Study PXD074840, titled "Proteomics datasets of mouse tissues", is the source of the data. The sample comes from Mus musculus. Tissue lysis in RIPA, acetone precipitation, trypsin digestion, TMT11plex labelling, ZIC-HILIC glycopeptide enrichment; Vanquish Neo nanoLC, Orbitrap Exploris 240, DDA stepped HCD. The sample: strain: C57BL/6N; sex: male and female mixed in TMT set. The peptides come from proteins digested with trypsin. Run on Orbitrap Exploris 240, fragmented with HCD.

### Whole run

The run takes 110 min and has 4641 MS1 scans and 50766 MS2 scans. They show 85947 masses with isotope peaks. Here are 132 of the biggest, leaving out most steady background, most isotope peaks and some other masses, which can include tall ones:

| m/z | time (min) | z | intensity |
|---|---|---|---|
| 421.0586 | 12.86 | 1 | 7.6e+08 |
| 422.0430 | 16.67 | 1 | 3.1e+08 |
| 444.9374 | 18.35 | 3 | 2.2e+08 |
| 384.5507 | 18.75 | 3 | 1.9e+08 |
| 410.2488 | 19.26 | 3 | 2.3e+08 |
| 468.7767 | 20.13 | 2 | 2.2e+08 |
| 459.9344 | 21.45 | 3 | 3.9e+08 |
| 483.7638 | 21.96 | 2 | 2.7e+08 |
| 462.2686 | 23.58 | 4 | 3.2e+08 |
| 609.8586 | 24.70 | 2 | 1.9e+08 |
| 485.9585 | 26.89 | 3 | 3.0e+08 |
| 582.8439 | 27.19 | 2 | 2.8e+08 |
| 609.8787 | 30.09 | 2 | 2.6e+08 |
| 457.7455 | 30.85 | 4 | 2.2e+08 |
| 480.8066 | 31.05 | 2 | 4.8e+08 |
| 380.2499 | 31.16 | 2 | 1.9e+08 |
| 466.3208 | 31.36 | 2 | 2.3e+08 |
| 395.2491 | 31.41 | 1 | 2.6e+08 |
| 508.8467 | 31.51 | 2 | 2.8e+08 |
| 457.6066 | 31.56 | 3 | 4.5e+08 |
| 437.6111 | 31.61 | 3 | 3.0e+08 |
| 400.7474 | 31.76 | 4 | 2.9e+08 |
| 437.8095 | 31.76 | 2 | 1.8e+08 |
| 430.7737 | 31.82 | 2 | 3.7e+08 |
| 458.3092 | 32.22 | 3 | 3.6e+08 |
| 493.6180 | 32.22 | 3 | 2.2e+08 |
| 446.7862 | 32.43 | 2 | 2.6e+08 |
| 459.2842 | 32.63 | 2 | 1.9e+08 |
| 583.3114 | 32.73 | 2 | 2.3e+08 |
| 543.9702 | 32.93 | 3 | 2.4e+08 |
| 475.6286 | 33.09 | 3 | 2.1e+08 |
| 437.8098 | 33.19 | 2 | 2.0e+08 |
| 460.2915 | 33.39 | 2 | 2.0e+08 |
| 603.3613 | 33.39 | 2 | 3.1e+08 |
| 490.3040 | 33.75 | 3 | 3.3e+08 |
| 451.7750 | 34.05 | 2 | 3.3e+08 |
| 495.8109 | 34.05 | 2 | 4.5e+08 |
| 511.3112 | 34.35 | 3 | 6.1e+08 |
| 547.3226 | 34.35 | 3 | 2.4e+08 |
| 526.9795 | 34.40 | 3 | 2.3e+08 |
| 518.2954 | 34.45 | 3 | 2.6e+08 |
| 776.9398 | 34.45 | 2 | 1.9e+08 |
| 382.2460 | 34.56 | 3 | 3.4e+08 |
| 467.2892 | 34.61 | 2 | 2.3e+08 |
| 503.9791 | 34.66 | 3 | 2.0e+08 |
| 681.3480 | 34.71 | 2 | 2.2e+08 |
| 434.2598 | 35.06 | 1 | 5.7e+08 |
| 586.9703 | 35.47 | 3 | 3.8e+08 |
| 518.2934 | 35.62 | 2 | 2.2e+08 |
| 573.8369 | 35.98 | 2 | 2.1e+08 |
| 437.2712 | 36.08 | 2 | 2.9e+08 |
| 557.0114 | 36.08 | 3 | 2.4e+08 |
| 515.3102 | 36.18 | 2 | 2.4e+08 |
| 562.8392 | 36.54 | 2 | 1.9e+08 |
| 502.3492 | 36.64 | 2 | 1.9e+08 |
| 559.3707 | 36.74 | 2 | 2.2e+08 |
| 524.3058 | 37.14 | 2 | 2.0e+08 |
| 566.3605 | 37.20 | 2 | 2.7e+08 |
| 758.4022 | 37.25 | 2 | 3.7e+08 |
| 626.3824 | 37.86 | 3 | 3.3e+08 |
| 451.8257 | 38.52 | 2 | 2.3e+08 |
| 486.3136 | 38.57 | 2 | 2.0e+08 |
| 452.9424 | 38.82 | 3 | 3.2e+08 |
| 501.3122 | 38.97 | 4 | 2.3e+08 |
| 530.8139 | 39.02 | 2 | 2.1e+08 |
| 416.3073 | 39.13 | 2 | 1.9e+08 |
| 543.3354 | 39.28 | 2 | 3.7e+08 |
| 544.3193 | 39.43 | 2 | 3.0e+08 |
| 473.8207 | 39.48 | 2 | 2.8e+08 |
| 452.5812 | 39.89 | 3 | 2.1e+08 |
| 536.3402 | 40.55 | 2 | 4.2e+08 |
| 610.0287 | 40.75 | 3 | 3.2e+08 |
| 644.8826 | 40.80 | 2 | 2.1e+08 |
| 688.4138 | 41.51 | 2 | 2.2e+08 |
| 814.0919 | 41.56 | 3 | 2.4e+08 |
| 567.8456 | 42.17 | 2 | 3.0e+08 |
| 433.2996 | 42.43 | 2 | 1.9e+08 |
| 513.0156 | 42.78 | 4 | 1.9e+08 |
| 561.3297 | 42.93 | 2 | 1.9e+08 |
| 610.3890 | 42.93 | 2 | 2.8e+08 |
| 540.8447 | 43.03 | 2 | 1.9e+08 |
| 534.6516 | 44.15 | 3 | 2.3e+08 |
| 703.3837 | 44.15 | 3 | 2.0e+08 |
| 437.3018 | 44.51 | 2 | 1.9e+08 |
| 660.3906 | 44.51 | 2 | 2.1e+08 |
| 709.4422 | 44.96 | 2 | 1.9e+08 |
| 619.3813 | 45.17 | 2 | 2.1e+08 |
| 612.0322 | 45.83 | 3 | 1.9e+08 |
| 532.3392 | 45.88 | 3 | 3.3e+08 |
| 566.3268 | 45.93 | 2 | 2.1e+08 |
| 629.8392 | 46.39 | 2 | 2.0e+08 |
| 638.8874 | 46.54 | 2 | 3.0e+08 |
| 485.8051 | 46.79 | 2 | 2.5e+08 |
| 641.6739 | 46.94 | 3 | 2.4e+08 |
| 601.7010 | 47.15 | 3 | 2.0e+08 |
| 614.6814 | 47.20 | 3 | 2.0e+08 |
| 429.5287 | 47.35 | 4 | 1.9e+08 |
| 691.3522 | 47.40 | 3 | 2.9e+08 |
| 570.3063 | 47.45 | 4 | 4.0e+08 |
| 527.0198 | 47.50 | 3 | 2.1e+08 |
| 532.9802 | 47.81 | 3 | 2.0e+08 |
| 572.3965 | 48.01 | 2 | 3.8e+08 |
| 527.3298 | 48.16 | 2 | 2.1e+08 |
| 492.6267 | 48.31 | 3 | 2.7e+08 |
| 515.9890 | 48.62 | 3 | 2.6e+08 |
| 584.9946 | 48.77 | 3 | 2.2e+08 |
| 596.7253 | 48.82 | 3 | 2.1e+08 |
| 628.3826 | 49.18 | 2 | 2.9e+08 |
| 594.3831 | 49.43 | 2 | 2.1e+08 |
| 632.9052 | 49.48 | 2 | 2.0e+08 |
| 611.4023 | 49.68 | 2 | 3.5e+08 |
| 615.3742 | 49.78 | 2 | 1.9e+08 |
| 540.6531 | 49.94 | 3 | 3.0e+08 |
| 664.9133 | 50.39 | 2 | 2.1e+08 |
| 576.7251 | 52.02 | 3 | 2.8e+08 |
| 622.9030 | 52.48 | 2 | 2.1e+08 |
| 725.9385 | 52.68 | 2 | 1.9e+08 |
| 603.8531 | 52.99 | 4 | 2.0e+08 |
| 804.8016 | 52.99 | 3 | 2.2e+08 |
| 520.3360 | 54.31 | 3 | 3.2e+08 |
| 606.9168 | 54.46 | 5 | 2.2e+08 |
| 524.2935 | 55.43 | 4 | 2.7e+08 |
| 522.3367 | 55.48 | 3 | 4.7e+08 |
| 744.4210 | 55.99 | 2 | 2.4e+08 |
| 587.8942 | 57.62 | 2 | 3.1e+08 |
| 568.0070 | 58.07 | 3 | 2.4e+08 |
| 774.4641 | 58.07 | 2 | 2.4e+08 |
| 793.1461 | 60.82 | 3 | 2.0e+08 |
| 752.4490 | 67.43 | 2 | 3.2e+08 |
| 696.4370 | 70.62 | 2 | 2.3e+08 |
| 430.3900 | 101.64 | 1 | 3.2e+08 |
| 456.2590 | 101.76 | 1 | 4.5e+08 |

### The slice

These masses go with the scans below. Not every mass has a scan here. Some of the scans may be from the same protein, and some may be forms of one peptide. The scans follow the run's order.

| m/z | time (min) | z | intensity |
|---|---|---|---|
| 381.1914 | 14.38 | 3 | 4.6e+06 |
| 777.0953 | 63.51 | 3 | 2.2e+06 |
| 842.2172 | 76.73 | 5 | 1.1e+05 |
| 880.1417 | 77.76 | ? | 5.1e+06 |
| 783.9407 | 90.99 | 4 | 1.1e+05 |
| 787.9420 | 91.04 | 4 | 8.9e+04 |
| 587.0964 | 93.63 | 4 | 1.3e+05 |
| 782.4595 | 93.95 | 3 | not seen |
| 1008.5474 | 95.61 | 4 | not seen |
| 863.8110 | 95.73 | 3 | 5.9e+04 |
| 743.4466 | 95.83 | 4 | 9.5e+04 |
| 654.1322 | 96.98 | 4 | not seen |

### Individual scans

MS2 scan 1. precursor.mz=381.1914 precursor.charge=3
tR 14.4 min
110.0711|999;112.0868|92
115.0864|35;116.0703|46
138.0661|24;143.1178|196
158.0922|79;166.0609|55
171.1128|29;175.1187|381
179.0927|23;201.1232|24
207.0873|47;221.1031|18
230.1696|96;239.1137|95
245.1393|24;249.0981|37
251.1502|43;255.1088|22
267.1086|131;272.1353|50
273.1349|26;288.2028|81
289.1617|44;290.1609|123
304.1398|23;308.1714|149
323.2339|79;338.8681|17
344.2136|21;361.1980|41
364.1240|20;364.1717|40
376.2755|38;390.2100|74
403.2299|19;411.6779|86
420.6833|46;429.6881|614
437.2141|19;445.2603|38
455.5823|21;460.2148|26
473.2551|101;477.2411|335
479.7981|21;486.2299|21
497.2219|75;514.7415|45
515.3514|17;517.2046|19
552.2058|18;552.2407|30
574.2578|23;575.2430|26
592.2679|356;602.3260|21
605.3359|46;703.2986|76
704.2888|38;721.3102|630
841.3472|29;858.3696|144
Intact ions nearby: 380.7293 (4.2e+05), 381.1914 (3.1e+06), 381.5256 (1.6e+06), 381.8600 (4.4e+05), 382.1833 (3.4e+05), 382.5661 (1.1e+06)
Fragment matches: nothing assigned
Possible peptides: unassigned

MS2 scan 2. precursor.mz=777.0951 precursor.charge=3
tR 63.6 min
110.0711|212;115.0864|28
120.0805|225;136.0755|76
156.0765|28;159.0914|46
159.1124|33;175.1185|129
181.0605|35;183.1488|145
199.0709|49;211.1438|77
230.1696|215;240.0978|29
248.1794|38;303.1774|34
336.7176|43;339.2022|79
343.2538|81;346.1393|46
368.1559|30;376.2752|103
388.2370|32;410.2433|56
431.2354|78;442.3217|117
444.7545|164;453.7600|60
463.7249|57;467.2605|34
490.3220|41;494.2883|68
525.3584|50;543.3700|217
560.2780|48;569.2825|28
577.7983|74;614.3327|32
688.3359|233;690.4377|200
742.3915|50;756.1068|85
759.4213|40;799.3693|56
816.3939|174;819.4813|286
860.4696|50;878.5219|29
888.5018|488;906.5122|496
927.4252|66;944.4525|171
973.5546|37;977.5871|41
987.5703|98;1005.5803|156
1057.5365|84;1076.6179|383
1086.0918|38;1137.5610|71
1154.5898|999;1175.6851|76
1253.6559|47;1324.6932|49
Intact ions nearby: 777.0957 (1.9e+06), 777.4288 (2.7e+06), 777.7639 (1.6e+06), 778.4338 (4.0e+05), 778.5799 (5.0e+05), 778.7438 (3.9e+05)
Fragment matches: [(120.0805, "imm F"), (175.1185, "y1"), (183.1488, "PL-28 internal"), (211.1438, "PL internal"), (230.1696, "tag ion"), (303.1774, "y2"), (339.2022, "PLQ internal"), (343.2538, "b1"), (431.2354, "y3"), (442.3217, "b2"), (463.7249, "y8-18^2+"), (467.2605, "PLQQ internal"), (525.3584, "b3-18"), (543.3700, "b3"), (560.2780, "y4"), (569.2825, "y10-17^2+"), (577.7983, "y10^2+"), (688.3359, "y6"), (690.4377, "b4"), (799.3693, "y7-17"), (816.3939, "y7"), (819.4813, "b5"), (878.5219, "a6"), (888.5018, "b6-18"), (906.5122, "b6"), (927.4252, "y8-17"), (944.4525, "y8"), (977.5871, "a7"), (987.5703, "b7-18"), (1005.5803, "b7"), (1057.5365, "y9"), (1076.6179, "b8"), (1137.5610, "y10-17"), (1154.5898, "y10"), (1175.6851, "b9"), (1253.6559, "y11"), (1324.6932, "y12")]
Possible peptides:
#1 (tmt)-LVTFESVAVPLQQGAEQQR (0.99)

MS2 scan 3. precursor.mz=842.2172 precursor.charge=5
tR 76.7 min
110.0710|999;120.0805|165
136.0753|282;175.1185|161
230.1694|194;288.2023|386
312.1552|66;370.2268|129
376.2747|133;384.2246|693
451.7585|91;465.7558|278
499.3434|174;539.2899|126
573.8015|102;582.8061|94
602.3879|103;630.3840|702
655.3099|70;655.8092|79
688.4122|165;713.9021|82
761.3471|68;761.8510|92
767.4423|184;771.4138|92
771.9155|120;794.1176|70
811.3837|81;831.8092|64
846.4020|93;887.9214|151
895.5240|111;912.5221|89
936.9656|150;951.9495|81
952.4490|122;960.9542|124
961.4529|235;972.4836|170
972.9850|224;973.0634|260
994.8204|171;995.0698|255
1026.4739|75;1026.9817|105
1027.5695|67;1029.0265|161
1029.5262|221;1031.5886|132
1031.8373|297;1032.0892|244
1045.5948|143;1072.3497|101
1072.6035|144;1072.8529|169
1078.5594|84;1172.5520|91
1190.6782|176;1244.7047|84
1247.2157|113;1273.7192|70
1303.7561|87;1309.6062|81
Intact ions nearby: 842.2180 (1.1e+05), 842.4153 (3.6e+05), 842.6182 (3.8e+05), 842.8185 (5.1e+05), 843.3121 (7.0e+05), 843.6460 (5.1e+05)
Fragment matches: [(110.0710, "imm H"), (175.1185, "y1"), (230.1694, "tag ion"), (288.2023, "y2"), (312.1552, "PDV internal"), (655.3099, "b9^2+"), (655.8092, "b9^2+ iso1"), (713.9021, "y11^2+"), (761.3471, "b11^2+"), (761.8510, "b11^2+ iso1"), (771.4138, "y12^2+"), (771.9155, "y12^2+ iso1"), (846.4020, "b13^2+"), (887.9214, "b14-18^2+"), (936.9656, "y15^2+"), (951.9495, "b15-18^2+"), (952.4490, "b15-17^2+"), (960.9542, "b15^2+"), (961.4529, "b15^2+ iso1"), (972.4836, "y16^2+"), (972.9850, "y16^2+ iso1"), (1026.4739, "b16^2+"), (1026.9817, "b16^2+ iso1"), (1029.0265, "y17^2+"), (1029.5262, "y17^2+ iso1"), (1078.5594, "y18^2+"), (1172.5520, "b8"), (1309.6062, "b9")]
Possible peptides:
#1 (tmt)-MHC(cam)SGLAWHPDVATQMVLASEDDRLPVIQMWDLR (0.90)

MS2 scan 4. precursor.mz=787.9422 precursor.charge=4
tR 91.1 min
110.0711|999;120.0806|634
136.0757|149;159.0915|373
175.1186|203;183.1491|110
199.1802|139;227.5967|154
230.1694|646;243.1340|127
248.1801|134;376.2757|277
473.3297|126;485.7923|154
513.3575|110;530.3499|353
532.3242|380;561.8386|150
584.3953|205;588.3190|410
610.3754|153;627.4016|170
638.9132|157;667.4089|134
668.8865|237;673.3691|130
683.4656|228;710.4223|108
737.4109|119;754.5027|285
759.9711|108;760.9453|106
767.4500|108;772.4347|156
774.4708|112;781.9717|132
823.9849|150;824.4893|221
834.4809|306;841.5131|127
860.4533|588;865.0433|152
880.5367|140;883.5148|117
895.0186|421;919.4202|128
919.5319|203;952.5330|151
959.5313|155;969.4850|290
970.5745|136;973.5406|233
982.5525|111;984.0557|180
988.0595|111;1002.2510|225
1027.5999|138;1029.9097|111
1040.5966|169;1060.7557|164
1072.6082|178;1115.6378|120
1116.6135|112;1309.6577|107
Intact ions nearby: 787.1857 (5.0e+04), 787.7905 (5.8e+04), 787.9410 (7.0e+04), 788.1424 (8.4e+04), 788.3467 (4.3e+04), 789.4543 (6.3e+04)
Fragment matches: [(159.0915, "imm W"), (230.1694, "tag ion"), (376.2757, "y1"), (513.3575, "b3"), (584.3953, "b4"), (668.8865, "y8^2+"), (683.4656, "b5"), (754.5027, "b6"), (781.9717, "y10^2+"), (895.0186, "y12^2+"), (952.5330, "y13^2+"), (988.0595, "y14^2+")]
Possible peptides:
#1 (tmt)-GILAVAWSM(ox)ADPELLLSC(cam)GK(tmt)DAK(tmt) (0.99)

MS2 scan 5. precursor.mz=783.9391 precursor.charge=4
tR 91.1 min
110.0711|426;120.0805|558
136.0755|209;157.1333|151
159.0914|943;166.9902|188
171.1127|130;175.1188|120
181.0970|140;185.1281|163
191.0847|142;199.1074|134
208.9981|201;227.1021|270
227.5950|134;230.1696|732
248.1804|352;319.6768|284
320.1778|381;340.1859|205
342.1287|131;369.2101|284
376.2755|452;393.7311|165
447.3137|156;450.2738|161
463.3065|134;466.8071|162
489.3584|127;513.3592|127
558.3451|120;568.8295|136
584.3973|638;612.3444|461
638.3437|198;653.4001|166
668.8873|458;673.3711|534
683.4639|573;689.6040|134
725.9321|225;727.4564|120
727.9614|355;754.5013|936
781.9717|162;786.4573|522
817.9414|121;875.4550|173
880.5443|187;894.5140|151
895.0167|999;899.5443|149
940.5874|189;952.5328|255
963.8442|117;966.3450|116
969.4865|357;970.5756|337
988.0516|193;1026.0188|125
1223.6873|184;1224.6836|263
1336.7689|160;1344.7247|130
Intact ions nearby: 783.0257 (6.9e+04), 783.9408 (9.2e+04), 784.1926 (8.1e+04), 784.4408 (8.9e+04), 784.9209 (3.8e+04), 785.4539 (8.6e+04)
Against scan 4, this peptide measures about 16.01 Da lighter. The peaks in common include scan 4's b5, b6, y1, y8^2+, y10^2+, y12^2+, y13^2+ and y14^2+.
Fragment matches: [(157.1333, "LA-28 internal"), (159.0914, "imm W"), (171.1127, "AV internal"), (185.1281, "LA internal"), (199.1074, "PE-28 internal"), (227.1021, "PE internal"), (230.1696, "tag ion"), (340.1859, "PEL internal"), (342.1287, "DPE internal"), (376.2755, "y1"), (447.3137, "y2"), (513.3592, "b3"), (568.8295, "y6^2+"), (584.3973, "b4"), (612.3444, "y7^2+"), (668.8873, "y8^2+"), (683.4639, "b5"), (754.5013, "b6"), (781.9717, "y10^2+"), (895.0167, "y12^2+"), (940.5874, "b7"), (952.5328, "y13^2+"), (988.0516, "y14^2+"), (1223.6873, "y7"), (1224.6836, "y7 iso1"), (1336.7689, "y8"), (1344.7247, "b11")]
Possible peptides:
#1 (tmt)-GILAVAWSMADPELLLSC(cam)GK(tmt)DAK(tmt) (0.99)

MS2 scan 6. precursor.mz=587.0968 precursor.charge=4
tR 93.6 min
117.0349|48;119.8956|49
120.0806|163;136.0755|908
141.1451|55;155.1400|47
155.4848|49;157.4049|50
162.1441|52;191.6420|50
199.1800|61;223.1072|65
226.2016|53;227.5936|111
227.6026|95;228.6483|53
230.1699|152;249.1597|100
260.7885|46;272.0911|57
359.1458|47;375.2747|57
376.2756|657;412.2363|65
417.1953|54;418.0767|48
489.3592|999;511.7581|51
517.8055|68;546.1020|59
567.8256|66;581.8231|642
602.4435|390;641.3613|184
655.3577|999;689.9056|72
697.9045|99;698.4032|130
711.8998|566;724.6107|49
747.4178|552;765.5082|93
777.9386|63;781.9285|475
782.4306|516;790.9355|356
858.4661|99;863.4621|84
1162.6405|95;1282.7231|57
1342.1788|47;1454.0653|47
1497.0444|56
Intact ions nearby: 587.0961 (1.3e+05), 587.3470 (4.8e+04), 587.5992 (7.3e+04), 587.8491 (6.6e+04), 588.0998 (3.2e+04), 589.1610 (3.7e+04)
Fragment matches: [(120.0806, "imm F"), (136.0755, "imm Y"), (230.1699, "tag ion"), (376.2756, "y1"), (412.2363, "b5^2+"), (489.3592, "y2"), (581.8231, "b8^2+"), (602.4435, "y3"), (655.3577, "b9^2+"), (711.8998, "b10^2+"), (747.4178, "b11^2+"), (765.5082, "y4"), (781.9285, "b12-18^2+"), (782.4306, "b12-18^2+ iso1"), (790.9355, "b12^2+"), (863.4621, "b13-18^2+"), (1162.6405, "b8")]
Possible peptides:
#1 (tmt)-ERPPNPIEFLASYLLK(tmt) (0.99)

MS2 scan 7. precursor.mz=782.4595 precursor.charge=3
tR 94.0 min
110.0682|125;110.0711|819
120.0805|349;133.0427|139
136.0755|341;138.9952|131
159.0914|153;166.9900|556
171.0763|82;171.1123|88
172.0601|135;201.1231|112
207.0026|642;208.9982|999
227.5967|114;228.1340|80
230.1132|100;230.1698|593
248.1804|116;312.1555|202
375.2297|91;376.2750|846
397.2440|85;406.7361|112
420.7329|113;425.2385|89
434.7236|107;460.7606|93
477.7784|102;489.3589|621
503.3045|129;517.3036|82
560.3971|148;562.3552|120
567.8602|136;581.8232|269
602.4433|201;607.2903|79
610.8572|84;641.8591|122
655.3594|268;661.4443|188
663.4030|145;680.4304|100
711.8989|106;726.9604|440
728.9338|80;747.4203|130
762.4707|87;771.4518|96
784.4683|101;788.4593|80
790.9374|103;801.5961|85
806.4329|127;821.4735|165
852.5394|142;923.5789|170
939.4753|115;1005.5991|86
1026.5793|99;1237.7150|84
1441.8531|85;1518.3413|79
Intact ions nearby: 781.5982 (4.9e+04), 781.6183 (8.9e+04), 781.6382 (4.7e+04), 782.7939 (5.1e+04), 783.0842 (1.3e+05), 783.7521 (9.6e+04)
Same neutral mass as scan 6, at another charge and at about the same time. Shared peaks include scan 6's b8^2+, b9^2+, b10^2+, b11^2+, b12^2+, y1, y2 and y3.
Fragment matches: [(120.0805, "imm F"), (136.0755, "imm Y"), (230.1698, "tag ion"), (376.2750, "y1"), (460.7606, "b6^2+"), (489.3589, "y2"), (517.3036, "b7^2+"), (581.8232, "b8^2+"), (602.4433, "y3"), (655.3594, "b9^2+"), (711.8989, "b10^2+"), (747.4203, "b11^2+"), (790.9374, "b12^2+"), (806.4329, "b5-17"), (852.5394, "y5"), (923.5789, "y6")]
Possible peptides:
#1 (tmt)-ERPPNPIEFLASYLLK(tmt) (0.99)

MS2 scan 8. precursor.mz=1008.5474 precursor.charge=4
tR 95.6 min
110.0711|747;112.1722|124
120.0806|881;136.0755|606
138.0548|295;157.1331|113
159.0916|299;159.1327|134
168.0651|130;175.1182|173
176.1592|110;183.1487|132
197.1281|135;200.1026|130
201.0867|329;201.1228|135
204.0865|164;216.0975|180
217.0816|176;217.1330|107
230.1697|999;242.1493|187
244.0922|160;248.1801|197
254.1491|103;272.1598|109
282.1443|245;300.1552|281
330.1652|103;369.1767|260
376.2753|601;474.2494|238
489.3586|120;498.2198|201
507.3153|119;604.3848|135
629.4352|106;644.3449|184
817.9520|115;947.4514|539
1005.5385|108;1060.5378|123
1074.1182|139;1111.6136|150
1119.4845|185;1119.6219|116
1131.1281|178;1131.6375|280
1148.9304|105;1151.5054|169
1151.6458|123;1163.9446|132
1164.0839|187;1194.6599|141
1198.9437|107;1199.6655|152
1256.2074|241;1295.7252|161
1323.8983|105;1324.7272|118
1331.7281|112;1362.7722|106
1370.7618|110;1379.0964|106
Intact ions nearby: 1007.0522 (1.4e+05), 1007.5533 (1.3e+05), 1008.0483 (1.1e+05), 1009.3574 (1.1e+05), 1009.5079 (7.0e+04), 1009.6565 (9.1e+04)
Fragment matches: [(110.0711, "imm H"), (136.0755, "imm Y"), (201.0867, "b2"), (230.1697, "tag ion"), (272.1598, "a3"), (282.1443, "b3-18"), (300.1552, "b3"), (330.1652, "SEL internal"), (369.1767, "b4-18"), (376.2753, "y1"), (489.3586, "y2"), (498.2198, "b5-18"), (629.4352, "y7^2+"), (1131.1281, "y16^2+"), (1131.6375, "y16^2+ iso1"), (1199.6655, "y17^2+"), (1256.2074, "y18^2+")]
Possible peptides:
#1 (ac)-ASVSELAC(cam)IYSALILHDDEVTVTEDK(tmt)INALIK(tmt) (0.90)

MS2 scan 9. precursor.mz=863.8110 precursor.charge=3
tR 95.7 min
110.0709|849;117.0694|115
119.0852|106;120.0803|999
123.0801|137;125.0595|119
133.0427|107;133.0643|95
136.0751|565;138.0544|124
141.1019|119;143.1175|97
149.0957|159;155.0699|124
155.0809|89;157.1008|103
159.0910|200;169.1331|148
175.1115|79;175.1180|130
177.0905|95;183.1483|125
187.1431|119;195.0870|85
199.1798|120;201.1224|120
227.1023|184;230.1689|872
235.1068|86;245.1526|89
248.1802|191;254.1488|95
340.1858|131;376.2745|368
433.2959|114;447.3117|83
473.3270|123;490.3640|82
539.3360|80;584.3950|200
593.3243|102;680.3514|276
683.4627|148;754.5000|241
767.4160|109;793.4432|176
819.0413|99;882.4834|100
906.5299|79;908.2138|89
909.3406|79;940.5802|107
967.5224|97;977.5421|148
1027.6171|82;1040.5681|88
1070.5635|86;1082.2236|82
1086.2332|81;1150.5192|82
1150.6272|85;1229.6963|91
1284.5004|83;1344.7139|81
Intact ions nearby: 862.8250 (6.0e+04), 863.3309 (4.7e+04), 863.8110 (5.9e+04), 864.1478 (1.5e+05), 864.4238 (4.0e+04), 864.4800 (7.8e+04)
Compared with scan 5, the neutral mass is about 543.32 Da lighter. Shared peaks include scan 5's b4, b5, b6, b7, b11 and y1. Moved by the same mass: scan 5's y8 to 793.4432 (y5 here).
Fragment matches: [(133.0427, "imm C(cam)"), (159.0910, "imm W"), (230.1689, "tag ion"), (340.1858, "PEL internal"), (376.2745, "y1"), (433.2959, "y2"), (584.3950, "b4"), (593.3243, "y3"), (680.3514, "y4"), (683.4627, "b5"), (754.5000, "b6"), (793.4432, "y5"), (906.5299, "y6"), (940.5802, "b7"), (1027.6171, "b8"), (1229.6963, "b10"), (1344.7139, "b11")]
Possible peptides:
#1 (tmt)-GILAVAWSMADPELLLSC(cam)GK(tmt) (0.99)

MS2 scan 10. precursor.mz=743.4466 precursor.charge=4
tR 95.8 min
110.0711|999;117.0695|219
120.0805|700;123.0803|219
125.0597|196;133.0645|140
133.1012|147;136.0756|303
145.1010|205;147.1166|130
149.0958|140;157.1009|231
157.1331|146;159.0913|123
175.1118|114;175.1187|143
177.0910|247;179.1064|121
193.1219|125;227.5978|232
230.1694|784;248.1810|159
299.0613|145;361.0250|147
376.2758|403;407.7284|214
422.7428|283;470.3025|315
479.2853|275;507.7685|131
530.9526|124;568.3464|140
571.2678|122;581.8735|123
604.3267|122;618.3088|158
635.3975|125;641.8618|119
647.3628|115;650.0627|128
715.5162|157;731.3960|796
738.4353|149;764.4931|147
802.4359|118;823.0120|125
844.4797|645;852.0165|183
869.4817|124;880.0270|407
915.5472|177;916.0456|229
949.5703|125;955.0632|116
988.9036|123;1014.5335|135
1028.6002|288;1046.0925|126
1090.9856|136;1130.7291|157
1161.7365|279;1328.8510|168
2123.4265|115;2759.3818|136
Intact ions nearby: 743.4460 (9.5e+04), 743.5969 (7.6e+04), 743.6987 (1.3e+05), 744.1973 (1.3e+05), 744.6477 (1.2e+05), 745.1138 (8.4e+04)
Fragment matches: [(230.1694, "tag ion"), (376.2758, "y1"), (618.3088, "b4"), (731.3960, "b5"), (823.0120, "y10^2+"), (844.4797, "b6"), (880.0270, "y12^2+"), (915.5472, "y13^2+"), (916.0456, "y13^2+ iso1"), (1028.6002, "b8"), (1161.7365, "y6")]
Possible peptides:
#1 (tmt)-MADAIILAIAGGQELLAQTQK(tmt)K(tmt) (0.90)

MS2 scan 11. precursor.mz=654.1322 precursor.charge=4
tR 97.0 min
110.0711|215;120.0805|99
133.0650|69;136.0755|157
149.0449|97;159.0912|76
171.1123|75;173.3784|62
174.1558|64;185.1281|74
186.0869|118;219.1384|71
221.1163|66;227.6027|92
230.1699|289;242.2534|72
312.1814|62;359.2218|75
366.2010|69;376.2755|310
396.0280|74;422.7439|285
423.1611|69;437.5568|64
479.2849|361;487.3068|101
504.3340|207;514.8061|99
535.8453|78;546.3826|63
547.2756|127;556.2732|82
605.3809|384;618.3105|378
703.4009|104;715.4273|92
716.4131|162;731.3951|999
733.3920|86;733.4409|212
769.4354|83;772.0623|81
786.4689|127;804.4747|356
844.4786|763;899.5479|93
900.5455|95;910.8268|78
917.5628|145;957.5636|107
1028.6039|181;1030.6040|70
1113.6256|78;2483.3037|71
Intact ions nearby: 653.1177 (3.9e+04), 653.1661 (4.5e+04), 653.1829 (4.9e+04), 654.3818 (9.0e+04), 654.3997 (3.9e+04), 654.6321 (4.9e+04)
Compared with scan 10, this peptide measures about 357.26 Da lighter. Recurring here: that scan's b4, b5, b6, b8 and y1. Shifted by that mass: that scan's y6 to 804.4747 (y5 here).
Fragment matches: [(185.1281, "AI internal"), (186.0869, "GQ internal"), (230.1699, "tag ion"), (376.2755, "y1"), (487.3068, "y2-17"), (504.3340, "y2"), (547.2756, "b3"), (605.3809, "y3"), (618.3105, "b4"), (703.4009, "a5"), (715.4273, "y4-18"), (716.4131, "y4-17"), (731.3951, "b5"), (733.4409, "y4"), (786.4689, "y5-18"), (804.4747, "y5"), (844.4786, "b6"), (899.5479, "y6-18"), (900.5455, "y6-18 iso1"), (917.5628, "y6"), (957.5636, "b7"), (1028.6039, "b8")]
Possible peptides:
#1 (tmt)-MADAIILAIAGGQELLAQTQK(tmt) (0.99)

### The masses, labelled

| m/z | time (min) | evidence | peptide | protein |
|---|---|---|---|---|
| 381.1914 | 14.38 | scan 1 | unknown | - |
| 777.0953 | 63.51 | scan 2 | (tmt)-LVTFESVAVPLQQGAEQQR | Sec31a |
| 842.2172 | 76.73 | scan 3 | (tmt)-MHC(cam)SGLAWHPDVATQMVLASEDDRLPVIQMWDLR | Sec31a |
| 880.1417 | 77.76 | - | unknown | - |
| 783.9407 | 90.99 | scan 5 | (tmt)-GILAVAWSMADPELLLSC(cam)GK(tmt)DAK(tmt) | Sec31a |
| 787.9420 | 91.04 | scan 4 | (tmt)-GILAVAWSM(ox)ADPELLLSC(cam)GK(tmt)DAK(tmt) | Sec31a |
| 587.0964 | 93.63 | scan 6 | (tmt)-ERPPNPIEFLASYLLK(tmt) | Dpy30 |
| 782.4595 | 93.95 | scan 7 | (tmt)-ERPPNPIEFLASYLLK(tmt) | Dpy30 |
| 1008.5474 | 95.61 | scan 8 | (ac)-ASVSELAC(cam)IYSALILHDDEVTVTEDK(tmt)INALIK(tmt) | Rplp1 |
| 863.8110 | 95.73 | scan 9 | (tmt)-GILAVAWSMADPELLLSC(cam)GK(tmt) | Sec31a |
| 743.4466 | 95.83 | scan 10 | (tmt)-MADAIILAIAGGQELLAQTQK(tmt)K(tmt) | Sec31a |
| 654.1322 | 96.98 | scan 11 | (tmt)-MADAIILAIAGGQELLAQTQK(tmt) | Sec31a |

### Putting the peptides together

- Scans 2, 3, 4, 5, 9, 10 and 11: 6 peptides of Protein transport protein Sec31A (Sec31a, Q3UPL0). These scans cover residues 214-247, 262-284, 404-422 and 594-615 of its 1230 residues.